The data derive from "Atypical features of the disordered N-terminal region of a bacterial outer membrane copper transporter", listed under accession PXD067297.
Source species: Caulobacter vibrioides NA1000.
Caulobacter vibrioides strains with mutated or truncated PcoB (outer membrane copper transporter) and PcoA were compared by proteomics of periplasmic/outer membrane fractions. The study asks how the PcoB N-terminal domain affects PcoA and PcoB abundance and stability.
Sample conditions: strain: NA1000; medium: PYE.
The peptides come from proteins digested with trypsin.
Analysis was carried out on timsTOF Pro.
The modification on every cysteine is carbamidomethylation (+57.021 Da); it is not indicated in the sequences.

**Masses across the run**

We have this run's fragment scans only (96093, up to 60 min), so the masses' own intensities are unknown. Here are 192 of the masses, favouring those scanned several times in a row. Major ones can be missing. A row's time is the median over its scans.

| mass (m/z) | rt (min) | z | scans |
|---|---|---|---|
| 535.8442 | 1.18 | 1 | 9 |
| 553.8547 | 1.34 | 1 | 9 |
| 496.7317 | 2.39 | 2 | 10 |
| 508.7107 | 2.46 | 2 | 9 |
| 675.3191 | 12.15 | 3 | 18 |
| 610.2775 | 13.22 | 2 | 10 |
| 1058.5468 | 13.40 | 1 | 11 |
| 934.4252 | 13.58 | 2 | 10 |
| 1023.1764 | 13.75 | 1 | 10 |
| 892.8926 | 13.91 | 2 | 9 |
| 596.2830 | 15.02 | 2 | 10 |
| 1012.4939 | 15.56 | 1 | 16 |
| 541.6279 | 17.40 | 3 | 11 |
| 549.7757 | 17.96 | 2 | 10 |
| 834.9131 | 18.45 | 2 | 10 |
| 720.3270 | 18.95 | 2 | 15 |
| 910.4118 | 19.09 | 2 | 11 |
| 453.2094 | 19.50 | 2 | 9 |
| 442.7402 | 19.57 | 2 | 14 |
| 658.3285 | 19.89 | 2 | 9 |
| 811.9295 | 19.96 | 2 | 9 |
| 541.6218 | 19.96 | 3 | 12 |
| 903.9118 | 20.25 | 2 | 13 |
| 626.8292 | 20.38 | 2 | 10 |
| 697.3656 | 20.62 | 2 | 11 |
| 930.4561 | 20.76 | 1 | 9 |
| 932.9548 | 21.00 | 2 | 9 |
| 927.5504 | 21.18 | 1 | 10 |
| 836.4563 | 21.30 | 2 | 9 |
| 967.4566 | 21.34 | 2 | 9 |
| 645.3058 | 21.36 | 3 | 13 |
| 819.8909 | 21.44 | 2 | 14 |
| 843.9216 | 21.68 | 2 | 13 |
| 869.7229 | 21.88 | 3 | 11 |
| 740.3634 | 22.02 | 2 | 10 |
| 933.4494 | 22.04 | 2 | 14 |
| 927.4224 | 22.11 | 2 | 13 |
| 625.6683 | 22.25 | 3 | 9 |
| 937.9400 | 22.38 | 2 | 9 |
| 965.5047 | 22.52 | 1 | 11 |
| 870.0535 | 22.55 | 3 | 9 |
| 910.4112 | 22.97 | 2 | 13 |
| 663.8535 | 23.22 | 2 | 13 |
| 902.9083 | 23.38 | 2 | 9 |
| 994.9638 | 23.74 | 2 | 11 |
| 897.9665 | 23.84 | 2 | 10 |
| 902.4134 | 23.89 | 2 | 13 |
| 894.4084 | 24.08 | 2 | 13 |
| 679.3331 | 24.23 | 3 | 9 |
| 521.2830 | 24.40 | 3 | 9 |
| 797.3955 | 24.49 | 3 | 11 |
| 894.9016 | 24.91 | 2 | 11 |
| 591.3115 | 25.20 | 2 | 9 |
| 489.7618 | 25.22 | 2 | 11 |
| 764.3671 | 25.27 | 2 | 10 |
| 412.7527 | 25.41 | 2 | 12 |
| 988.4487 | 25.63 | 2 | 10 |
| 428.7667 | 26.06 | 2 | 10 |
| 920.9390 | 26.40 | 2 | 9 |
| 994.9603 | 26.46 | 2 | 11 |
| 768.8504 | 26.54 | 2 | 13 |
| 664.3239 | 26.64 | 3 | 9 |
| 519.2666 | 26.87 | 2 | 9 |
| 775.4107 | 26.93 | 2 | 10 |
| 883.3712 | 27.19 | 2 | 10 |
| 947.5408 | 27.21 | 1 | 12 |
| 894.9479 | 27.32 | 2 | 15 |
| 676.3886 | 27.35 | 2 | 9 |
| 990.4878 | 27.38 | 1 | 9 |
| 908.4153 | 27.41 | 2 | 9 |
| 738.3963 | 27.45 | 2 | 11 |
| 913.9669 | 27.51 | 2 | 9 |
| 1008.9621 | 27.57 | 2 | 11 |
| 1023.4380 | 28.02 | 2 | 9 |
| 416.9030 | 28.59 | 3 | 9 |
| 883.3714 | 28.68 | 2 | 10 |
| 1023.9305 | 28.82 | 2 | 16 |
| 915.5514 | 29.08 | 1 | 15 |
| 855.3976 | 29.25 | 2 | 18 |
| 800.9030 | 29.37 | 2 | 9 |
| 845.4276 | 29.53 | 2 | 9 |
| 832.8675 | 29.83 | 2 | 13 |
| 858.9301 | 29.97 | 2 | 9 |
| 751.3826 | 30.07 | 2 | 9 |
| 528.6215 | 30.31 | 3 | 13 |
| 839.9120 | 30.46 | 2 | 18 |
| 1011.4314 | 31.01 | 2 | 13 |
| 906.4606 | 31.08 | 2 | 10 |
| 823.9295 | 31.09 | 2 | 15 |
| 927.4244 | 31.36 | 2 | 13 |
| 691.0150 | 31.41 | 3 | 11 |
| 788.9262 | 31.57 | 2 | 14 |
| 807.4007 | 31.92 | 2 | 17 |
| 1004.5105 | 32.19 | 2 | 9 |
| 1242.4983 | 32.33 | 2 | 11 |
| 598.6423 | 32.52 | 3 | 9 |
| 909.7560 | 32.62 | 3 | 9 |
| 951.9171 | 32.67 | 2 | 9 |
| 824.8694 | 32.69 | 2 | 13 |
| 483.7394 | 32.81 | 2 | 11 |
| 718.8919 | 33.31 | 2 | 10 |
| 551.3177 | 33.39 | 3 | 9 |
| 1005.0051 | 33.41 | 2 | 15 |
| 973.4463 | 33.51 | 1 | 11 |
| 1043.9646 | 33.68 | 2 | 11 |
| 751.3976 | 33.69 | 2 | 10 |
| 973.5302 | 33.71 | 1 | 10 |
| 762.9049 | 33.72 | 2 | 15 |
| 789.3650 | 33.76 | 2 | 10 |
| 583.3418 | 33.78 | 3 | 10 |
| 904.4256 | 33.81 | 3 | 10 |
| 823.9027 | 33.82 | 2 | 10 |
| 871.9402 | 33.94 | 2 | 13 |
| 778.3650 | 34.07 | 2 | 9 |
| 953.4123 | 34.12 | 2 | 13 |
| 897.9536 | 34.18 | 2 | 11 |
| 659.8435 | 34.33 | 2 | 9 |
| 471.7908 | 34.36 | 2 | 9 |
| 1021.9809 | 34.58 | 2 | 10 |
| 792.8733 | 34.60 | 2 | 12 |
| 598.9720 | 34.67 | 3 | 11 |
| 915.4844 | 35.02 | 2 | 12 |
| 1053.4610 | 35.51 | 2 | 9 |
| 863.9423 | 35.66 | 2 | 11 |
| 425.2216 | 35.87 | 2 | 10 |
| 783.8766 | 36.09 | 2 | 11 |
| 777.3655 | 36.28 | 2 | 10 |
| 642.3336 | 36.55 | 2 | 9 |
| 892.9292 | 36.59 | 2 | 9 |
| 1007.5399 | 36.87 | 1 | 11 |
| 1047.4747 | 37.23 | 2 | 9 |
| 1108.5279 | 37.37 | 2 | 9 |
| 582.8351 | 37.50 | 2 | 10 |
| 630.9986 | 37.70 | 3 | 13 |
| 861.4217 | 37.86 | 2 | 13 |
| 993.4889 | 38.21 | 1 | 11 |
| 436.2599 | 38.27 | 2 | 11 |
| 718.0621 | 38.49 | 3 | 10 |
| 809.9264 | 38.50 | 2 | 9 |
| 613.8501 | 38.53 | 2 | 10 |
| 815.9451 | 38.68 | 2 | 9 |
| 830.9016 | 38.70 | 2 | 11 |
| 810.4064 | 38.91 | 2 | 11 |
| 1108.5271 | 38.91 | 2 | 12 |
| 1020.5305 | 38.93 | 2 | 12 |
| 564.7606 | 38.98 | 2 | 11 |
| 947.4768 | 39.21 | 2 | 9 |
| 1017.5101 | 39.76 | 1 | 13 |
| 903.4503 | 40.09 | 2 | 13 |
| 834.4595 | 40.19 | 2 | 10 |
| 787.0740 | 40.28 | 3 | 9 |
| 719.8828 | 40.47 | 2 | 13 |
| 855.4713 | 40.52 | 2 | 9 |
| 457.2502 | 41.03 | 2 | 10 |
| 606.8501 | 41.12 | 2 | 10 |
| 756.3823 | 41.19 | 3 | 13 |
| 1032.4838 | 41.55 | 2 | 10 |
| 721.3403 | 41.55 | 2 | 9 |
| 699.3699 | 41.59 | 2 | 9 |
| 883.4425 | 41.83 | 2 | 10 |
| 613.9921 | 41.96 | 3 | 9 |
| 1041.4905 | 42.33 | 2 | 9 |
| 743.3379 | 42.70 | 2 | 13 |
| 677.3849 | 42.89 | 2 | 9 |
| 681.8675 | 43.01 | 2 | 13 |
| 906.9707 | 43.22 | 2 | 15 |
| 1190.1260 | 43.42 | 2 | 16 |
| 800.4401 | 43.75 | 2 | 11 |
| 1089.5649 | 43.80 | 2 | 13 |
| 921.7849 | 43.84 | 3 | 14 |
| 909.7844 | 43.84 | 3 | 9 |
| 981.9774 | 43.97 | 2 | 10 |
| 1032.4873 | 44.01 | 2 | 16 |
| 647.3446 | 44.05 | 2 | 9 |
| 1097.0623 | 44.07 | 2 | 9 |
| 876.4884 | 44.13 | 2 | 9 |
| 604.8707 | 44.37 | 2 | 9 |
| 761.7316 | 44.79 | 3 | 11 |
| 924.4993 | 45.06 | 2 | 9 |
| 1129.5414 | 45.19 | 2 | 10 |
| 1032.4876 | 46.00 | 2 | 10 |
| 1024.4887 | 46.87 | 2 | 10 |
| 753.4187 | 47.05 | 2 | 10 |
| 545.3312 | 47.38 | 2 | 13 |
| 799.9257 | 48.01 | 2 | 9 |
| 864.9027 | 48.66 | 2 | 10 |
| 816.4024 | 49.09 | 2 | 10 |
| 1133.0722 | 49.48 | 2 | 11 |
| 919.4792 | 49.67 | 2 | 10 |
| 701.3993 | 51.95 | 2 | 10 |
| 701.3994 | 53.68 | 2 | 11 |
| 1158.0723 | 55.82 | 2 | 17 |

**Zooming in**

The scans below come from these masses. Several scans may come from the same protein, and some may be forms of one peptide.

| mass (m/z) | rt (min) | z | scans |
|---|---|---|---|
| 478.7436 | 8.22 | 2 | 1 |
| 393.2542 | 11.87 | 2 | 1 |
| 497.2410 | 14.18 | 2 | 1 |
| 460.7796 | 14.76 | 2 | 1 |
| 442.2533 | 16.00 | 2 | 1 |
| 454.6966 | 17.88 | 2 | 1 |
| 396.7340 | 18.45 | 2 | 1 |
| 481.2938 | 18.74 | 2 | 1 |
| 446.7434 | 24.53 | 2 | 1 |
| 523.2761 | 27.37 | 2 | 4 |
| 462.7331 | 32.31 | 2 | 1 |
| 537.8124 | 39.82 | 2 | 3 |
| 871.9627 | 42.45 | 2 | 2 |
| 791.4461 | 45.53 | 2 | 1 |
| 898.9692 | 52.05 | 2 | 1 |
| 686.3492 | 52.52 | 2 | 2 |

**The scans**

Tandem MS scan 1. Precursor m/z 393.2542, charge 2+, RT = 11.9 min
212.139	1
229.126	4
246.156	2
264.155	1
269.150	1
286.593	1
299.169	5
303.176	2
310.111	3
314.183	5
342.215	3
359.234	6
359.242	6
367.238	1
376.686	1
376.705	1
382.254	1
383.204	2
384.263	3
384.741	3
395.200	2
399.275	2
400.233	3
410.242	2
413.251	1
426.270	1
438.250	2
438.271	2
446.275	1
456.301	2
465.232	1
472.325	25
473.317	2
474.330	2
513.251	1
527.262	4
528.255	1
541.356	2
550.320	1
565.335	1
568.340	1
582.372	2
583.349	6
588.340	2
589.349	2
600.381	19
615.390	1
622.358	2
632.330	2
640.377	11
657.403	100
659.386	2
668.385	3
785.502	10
Interpretation: KGQLLAR - moderate, 80% or KGQILAR - very low, 20%
The sequence fits with Ile and with Leu.
Peak labels (top candidate): 657.403 y6; 472.325 y4; 600.381 y5; 640.377 y6-NH3; 785.502 p; 583.349 y5-NH3; 359.242 y3; 299.169 int(GQL); 314.183 b3; 229.126 y2-NH3; 342.215 y3-NH3; 384.741 p-NH3^2; 246.156 y2; 410.242 b4-NH3; 426.270 int(QLLA)

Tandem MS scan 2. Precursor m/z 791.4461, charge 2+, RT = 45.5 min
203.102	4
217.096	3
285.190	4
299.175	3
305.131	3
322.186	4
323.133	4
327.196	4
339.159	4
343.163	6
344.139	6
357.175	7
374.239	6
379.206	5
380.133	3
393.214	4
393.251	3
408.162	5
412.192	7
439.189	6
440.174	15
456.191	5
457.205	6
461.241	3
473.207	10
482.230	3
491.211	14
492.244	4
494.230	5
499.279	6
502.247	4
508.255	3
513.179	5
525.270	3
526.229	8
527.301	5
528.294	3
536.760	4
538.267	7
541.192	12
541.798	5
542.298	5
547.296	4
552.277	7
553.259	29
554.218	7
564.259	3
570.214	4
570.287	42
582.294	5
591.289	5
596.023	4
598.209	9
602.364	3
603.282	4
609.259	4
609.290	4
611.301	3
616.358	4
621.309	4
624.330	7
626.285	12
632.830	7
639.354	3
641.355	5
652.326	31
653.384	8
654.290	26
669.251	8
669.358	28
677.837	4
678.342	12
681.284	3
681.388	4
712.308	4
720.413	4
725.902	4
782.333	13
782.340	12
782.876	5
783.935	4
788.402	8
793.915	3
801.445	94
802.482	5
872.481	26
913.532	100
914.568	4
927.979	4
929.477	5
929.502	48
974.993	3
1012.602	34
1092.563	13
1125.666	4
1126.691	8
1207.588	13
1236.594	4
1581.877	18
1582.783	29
Interpretation: AAAENLVPVTLELGGK - high, 90%
Peak labels: 913.532 y9; 570.287 b6; 1012.602 y10; 652.326 b7-NH3; 553.259 b6-NH3; 669.358 b7; 1581.877 p; 440.174 b5-NH3; 653.384 int(PVTLEL); 357.175 int(ENL); 552.277 b6-H2O; 343.163 b4; 457.205 b5; 374.239 y4; 439.189 b5-H2O; 720.413 y14^2; 1125.666 y11; 616.358 y6
Looks chimeric with: LDFDYGAPLSDTLR/2 at m/z 791.89, with 491.211 b4; 782.333 b7; 801.445 y7; 872.481 y8; 929.502 y9; 1092.563 y10; 1207.588 y11

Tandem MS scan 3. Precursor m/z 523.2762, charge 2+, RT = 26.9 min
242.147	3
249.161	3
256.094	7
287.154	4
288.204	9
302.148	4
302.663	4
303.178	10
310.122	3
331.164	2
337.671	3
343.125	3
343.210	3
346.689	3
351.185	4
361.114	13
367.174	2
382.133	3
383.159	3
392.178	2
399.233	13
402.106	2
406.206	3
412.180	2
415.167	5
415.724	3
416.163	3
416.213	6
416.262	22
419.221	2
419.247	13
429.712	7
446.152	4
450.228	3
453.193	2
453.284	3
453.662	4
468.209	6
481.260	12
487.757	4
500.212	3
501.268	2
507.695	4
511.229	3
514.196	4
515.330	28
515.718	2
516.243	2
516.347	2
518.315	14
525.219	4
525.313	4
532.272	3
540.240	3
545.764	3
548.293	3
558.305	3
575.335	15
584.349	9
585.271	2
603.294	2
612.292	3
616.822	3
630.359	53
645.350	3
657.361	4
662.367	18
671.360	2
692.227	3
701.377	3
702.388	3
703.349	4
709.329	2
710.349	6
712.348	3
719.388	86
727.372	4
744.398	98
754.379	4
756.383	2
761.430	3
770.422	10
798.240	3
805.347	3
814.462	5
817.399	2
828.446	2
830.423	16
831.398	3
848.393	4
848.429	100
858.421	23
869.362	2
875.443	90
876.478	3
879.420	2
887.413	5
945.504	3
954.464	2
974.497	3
Interpretation: AVMNDVLQR - very high, 99%
Peak labels: 744.398 y6; 875.443 y7; 630.359 y5; 515.330 y4; 858.421 y7-NH3; 416.262 y3; 399.233 y3-NH3; 303.178 y2; 429.712 y7-NH3^2; 487.757 y8^2; 514.196 b5-NH3; 302.148 b3; 727.372 y6-NH3; 612.292 b6-H2O; 974.497 y8

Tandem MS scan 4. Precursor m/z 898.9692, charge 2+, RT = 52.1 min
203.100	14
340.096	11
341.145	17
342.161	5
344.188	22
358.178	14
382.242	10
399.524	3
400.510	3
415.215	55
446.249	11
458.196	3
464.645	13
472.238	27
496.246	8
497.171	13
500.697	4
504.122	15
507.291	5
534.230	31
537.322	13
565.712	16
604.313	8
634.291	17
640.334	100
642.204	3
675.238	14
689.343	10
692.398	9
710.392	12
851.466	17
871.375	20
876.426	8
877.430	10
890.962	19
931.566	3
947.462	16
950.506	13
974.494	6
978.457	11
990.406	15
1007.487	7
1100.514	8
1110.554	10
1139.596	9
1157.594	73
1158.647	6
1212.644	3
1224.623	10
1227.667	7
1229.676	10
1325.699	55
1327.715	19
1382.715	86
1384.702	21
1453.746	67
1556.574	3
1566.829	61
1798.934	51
Interpretation: TEIAGPAPIAELVDMGGR - high, 90%
Peak labels: 640.334 b7; 1382.715 y14; 1157.594 y11; 1453.746 y15; 1566.829 y16; 1325.699 y13; 415.215 b4; 472.238 b5; 344.188 b3; 634.291 y6; 947.462 y9; 203.100 a2; 1139.596 y11-H2O; 876.426 y8

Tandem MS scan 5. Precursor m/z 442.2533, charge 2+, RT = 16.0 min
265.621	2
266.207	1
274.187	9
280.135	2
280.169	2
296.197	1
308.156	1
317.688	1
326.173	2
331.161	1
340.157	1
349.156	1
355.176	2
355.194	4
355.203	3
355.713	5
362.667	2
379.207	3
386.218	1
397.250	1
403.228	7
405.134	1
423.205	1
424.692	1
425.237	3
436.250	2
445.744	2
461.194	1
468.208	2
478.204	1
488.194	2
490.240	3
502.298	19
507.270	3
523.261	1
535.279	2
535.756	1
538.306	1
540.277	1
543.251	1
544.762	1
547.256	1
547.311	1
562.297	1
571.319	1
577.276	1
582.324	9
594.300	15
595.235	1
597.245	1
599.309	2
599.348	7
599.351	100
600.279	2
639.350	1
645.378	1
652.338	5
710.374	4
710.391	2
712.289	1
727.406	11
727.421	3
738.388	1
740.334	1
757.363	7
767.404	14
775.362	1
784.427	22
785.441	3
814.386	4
Interpretation: VGQPVEVR - very high, 99%
Peak labels: 599.351 y5; 784.427 y7; 502.298 y4; 767.404 y7-NH3; 727.406 y6; 582.324 y5-NH3; 274.187 y2; 403.228 y3; 355.203 y6-H2O^2; 425.237 int(PVEV); 326.173 int(PVE); 710.391 y6-NH3
Looks chimeric with: AGYSQGFR/2 at m/z 443.21, with 379.207 y3; 507.270 y4; 594.300 y5; 757.363 y6; 814.386 y7

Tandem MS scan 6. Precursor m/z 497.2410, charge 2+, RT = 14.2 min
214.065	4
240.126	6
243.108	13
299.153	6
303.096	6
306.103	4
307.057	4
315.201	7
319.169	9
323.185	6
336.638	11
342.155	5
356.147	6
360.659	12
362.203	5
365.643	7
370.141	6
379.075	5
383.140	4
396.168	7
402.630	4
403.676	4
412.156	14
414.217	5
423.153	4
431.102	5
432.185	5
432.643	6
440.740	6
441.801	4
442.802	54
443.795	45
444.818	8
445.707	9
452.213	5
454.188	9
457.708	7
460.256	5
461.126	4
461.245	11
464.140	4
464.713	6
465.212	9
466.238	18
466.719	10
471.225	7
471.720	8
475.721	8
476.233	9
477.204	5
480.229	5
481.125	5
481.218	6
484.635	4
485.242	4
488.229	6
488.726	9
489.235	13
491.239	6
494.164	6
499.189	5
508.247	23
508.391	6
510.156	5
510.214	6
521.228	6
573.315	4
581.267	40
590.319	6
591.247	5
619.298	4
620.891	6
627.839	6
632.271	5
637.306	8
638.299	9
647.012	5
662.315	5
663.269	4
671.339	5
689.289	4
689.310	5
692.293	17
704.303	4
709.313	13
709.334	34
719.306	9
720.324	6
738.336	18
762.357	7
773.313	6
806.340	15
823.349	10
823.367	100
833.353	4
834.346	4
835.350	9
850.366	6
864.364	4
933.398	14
Interpretation: AVNQDFGSR - very high, 99%
Peak labels: 823.367 y7; 581.267 y5; 709.334 y6; 466.238 y4; 692.293 y6-NH3; 806.340 y7-NH3; 319.169 y3; 488.726 p-NH3^2; 488.229 p-H2O^2; 403.676 y7-NH3^2

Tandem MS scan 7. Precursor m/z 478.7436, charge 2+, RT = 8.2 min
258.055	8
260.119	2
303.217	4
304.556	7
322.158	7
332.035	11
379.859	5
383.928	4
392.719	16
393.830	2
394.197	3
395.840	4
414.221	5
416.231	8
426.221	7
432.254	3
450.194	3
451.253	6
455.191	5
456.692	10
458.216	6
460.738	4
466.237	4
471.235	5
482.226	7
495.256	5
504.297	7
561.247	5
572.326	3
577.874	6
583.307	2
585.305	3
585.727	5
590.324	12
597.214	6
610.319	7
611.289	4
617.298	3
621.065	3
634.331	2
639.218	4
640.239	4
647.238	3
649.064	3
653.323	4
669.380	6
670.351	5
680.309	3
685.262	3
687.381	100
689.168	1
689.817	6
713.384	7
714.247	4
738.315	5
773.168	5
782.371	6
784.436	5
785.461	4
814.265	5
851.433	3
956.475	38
Interpretation: DGPPSAEKR - very high, 99%
Peak labels: 687.381 y6; 392.719 y7^2; 590.324 y5; 482.226 int(PPSAE); 610.319 int(PPSAEK); 782.371 b8; 669.380 y6-H2O; 784.436 y7; 670.351 y6-NH3; 303.217 y2; 572.326 y5-H2O; 432.254 y3

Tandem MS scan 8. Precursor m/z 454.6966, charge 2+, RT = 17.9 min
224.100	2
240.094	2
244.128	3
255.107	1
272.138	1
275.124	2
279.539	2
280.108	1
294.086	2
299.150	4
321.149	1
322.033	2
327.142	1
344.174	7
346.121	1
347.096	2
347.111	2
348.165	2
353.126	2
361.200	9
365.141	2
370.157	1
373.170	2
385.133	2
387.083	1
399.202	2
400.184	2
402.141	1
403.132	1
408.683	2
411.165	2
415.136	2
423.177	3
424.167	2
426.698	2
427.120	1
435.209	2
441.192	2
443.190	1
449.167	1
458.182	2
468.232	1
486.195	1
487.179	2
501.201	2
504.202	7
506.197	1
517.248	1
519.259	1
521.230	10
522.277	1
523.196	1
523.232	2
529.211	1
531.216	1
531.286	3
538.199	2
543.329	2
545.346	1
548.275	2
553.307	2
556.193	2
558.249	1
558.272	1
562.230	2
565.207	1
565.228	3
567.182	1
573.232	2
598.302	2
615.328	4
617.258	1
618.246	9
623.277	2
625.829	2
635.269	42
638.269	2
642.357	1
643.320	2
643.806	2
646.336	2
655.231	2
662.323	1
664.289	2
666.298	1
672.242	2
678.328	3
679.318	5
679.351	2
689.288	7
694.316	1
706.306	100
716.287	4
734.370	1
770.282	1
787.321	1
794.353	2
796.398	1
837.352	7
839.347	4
Interpretation: AMANCWR - very high, 99%
Peak labels: 706.306 y5; 635.269 y4; 521.230 y3; 618.246 y4-NH3; 361.200 y2; 504.202 y3-NH3; 689.288 y5-NH3; 837.352 y6; 344.174 y2-NH3; 346.121 int(ANC); 617.258 y4-H2O; 370.157 b4-H2O

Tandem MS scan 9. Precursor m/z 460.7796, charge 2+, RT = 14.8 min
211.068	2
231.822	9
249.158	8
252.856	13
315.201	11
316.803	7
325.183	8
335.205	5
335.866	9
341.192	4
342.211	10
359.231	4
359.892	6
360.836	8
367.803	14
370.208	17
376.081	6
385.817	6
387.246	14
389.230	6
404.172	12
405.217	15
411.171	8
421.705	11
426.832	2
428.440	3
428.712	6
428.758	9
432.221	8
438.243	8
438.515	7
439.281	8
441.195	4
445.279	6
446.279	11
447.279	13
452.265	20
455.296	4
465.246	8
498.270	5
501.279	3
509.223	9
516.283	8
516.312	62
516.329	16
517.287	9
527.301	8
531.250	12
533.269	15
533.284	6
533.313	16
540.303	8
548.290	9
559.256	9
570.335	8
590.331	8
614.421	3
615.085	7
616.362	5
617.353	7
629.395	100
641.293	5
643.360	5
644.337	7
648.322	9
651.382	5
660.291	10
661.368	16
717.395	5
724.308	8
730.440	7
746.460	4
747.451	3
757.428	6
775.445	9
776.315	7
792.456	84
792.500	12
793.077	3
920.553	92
Interpretation: KYLAGQIK - very high, 99%
Peak labels: 629.395 y6; 920.553 p; 792.456 y7; 516.312 y5; 452.265 p-NH3^2; 370.208 int(LAGQ); 533.313 b5; 661.368 b6; 387.246 b3-H2O; 315.201 y6^2; 775.445 y7-NH3; 516.283 b5-NH3; 644.337 b6-NH3; 757.428 b7-NH3; 445.279 y4; 643.360 b6-H2O

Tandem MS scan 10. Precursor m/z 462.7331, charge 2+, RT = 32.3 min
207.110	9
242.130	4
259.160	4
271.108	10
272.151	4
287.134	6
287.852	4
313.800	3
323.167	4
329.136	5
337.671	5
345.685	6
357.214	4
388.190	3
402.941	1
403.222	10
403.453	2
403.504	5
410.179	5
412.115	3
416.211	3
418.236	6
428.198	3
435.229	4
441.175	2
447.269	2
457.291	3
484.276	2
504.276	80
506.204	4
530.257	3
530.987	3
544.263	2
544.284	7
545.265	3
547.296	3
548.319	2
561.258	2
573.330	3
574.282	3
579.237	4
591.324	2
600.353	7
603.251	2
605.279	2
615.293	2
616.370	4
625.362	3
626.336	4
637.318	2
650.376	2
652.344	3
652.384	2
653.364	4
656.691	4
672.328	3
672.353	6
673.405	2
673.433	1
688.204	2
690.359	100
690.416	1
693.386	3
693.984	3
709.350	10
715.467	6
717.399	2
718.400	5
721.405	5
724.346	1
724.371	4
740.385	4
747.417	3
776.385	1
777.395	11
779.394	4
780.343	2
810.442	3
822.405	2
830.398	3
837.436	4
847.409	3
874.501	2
Interpretation: SFWTVER - high, 85%
Peak labels: 690.359 y5; 504.276 y4; 403.222 y3; 207.110 a2; 345.685 y5^2; 287.134 y2-NH3; 672.353 y5-H2O; 837.436 y6

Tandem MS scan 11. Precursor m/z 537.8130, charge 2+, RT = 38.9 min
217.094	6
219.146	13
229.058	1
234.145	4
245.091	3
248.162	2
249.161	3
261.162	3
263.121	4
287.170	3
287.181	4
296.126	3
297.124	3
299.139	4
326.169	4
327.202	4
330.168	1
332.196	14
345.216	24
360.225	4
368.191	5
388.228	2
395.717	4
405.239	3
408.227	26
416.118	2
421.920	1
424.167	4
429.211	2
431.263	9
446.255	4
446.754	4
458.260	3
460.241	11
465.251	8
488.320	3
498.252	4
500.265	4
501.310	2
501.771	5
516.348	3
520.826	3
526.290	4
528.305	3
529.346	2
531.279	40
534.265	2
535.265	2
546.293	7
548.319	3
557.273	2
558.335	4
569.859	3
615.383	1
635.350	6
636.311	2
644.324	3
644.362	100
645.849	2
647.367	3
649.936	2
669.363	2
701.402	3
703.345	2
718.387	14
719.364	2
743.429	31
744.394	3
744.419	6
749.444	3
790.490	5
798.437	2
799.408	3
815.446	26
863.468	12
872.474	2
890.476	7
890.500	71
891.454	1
Interpretation: AIFVIADPTK - very high, 99%
Peak labels: 644.362 y6; 890.500 y8; 531.279 y5; 743.429 y7; 345.216 y3; 332.196 b3; 460.241 y4; 431.263 b4; 327.202 y3-H2O; 261.162 int(IF); 248.162 y2; 615.383 b6

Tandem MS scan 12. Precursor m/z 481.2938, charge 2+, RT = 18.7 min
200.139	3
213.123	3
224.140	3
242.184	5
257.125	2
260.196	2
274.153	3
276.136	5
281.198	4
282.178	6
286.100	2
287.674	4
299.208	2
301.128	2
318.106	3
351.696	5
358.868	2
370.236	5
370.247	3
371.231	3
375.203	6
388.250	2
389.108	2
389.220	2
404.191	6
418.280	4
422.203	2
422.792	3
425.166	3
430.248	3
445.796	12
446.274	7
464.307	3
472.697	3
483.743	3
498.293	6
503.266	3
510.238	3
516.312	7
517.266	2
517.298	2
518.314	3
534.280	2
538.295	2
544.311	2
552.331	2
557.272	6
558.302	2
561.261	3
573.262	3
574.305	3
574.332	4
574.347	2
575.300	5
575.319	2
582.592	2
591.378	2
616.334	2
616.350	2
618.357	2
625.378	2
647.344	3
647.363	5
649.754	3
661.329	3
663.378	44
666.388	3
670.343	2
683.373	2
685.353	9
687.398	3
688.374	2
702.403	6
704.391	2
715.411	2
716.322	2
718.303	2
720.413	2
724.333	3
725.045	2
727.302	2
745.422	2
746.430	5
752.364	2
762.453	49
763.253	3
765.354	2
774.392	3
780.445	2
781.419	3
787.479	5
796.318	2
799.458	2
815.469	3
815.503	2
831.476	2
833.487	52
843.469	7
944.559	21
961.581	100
Interpretation: KAVFQQLK - very high, 99%
Peak labels: 961.581 p; 833.487 y7; 762.453 y6; 663.378 y5; 685.353 b6-NH3; 446.274 b4; 516.312 y4; 404.191 int(FQQ); 282.178 b3-NH3; 702.403 b6; 375.203 int(VFQ); 787.479 a7; 351.696 b6^2; 242.184 y2-H2O; 574.332 b5; 281.198 b3-H2O; 418.280 a4; 287.674 b5^2; 371.231 y3-NH3; 815.469 b7; 200.139 b2; 745.422 y6-NH3; 260.196 y2; 299.208 b3; 388.250 y3

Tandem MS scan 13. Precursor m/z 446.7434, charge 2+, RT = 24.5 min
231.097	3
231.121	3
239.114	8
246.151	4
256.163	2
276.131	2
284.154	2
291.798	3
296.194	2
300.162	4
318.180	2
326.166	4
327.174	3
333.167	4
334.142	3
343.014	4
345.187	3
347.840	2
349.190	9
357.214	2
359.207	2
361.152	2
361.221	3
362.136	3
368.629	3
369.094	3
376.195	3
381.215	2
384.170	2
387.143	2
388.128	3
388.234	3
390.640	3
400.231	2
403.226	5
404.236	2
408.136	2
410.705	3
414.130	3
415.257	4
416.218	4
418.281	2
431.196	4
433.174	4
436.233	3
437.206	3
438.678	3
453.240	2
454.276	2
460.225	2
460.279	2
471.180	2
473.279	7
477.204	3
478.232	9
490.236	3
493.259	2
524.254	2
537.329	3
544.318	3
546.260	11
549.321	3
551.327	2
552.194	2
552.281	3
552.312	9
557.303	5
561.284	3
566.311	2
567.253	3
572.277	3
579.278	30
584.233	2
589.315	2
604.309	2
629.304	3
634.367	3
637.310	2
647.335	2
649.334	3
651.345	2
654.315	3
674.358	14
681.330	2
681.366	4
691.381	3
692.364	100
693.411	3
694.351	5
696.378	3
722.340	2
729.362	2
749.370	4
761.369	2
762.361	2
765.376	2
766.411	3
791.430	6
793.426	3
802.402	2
Interpretation: TVLTEMAK - very high, 99%
Peak labels: 692.364 y6; 579.278 y5; 674.358 y6-H2O; 478.232 y4; 349.190 y3; 791.430 y7; 433.174 int(TEMA); 415.257 b4; 362.136 int(TEM); 460.225 y4-H2O; 296.194 b3-H2O

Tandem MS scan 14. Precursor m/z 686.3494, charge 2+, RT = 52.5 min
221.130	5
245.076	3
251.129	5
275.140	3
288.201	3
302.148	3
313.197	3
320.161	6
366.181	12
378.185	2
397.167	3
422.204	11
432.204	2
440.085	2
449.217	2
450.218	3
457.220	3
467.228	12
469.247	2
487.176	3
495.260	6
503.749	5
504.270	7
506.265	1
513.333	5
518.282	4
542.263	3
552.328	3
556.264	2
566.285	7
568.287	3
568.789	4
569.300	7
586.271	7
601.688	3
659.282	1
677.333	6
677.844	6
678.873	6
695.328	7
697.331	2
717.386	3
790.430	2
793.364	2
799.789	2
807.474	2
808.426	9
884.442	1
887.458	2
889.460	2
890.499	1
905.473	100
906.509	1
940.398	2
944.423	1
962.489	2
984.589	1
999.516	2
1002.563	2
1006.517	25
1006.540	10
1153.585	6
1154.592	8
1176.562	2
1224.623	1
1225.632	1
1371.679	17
Interpretation: FAFTPLEDYLR - very high, 99%
Peak labels: 905.473 y7; 1006.517 y8; 366.181 b3; 467.228 b4; 808.426 y6; 695.328 y5; 566.285 y4; 677.844 p-NH3^2; 320.161 int(AFT); 677.333 p-H2O^2; 1153.585 y9; 568.789 y9-NH3^2; 302.148 int(AFT-H2O); 245.076 int(ED); 568.287 y9-H2O^2; 288.201 y2; 449.217 b4-H2O; 887.458 y7-H2O; 1225.632 y10 13C; 1224.623 y10

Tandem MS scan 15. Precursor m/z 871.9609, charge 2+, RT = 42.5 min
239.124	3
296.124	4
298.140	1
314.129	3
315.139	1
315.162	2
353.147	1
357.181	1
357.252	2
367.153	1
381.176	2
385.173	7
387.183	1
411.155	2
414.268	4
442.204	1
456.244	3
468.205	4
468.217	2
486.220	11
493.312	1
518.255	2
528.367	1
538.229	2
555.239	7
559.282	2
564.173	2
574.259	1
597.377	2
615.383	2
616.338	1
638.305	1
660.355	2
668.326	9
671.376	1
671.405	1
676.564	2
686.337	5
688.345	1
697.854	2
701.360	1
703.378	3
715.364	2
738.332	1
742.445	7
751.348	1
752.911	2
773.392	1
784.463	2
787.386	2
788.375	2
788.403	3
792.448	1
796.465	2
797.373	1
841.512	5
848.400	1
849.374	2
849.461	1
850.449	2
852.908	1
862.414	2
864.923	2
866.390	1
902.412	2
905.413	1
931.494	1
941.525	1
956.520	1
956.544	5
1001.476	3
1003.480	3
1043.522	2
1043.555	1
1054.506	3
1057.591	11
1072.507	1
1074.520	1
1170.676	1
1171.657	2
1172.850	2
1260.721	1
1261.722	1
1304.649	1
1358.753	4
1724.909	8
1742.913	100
Interpretation: SPEATSLTDVAGSIGPLK - very high, 99%
Peak labels: 1742.913 p; 1057.591 y11; 486.220 b5; 668.326 b7-H2O; 385.173 b4; 555.239 b6-H2O; 742.445 y8; 686.337 b7; 841.512 y9; 956.544 y10; 414.268 y4; 296.124 b3-H2O; 1358.753 y14; 468.205 b5-H2O; 1001.476 b10; 1054.506 b11-H2O; 314.129 b3; 902.412 b9; 357.252 y3; 787.386 b8; 298.140 int(PEA); 671.405 y7; 1170.676 y12; 671.376 y14-NH3^2; 1072.507 b11

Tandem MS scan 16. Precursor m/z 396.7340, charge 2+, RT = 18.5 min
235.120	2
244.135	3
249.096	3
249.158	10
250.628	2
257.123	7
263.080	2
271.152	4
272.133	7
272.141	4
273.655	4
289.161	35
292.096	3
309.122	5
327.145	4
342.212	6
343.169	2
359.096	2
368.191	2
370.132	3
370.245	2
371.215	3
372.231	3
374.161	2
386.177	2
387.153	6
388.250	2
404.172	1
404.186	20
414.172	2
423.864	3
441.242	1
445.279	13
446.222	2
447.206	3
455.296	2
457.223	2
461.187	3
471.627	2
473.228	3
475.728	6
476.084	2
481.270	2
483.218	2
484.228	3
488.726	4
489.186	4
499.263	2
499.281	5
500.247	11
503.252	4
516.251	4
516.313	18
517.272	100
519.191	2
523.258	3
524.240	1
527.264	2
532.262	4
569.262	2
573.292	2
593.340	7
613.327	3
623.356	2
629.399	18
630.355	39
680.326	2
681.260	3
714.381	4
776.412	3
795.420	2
Against scan 9, this peptide measures about 128.09 Da lighter. Shared peaks include scan 9's y4, y5 and y6.
Interpretation: YLAGQIK - high, 95%
Peak labels: 629.399 y6; 516.313 y5; 445.279 y4; 249.158 a2; 499.281 y5-NH3; 516.251 b5-NH3; 370.245 y3-H2O; 388.250 y3

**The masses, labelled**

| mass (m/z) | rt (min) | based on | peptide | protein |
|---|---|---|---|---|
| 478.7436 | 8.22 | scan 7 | DGPPSAEKR | calB |
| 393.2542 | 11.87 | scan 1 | KGQLLAR (I or L uncertain) | Cobalt-zinc-cadmium resistance protein czcB (A0A0H3CAR0) |
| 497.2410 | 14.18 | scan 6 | AVNQDFGSR | calB |
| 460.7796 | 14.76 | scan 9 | KYLAGQIK | calB |
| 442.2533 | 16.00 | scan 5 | VGQPVEVR | Cobalt-zinc-cadmium resistance protein czcB (A0A0H3CAR0) |
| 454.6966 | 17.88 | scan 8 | AMANCWR | Uncharacterized protein (A0A0H3C4U2) |
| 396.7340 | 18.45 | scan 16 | YLAGQIK | calB |
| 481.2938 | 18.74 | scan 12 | KAVFQQLK | calB |
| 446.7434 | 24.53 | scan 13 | TVLTEMAK | Uncharacterized protein (A0A0H3C4U2) |
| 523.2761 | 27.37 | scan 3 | AVMNDVLQR | calB |
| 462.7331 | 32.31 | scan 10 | SFWTVER | Uncharacterized protein (A0A0H3C4U2) |
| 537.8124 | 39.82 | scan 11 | AIFVIADPTK | Cobalt-zinc-cadmium resistance protein czcB (A0A0H3CAR0) |
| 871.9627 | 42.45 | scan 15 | SPEATSLTDVAGSIGPLK | calB |
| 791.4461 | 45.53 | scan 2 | AAAENLVPVTLELGGK | calB |
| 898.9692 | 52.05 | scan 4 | TEIAGPAPIAELVDMGGR | Cobalt-zinc-cadmium resistance protein czcB (A0A0H3CAR0) |
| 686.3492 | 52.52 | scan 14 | FAFTPLEDYLR | Cobalt-zinc-cadmium resistance protein czcB (A0A0H3CAR0) |

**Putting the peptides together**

- Scans 1, 4, 5, 11 and 14: 5 peptides of Cobalt-zinc-cadmium resistance protein czcB (CCNA_02472, A0A0H3CAR0). These scans cover residues 107-117, 166-183, 215-221, 256-265 and 282-289 of its 420 residues.
- Scans 2, 3, 6, 7, 9, 12, 15 and 16: 8 peptides of Probable coniferyl aldehyde dehydrogenase (calB, Q9A777). These scans cover residues 14-22, 30-38, 59-85, 215-230, 451-458 and 477-484 of its 485 residues.
- Scans 8, 10 and 13: 3 peptides of Uncharacterized protein (CCNA_00877, A0A0H3C4U2). These scans cover residues 68-74, 102-109 and 170-176 of its 202 residues.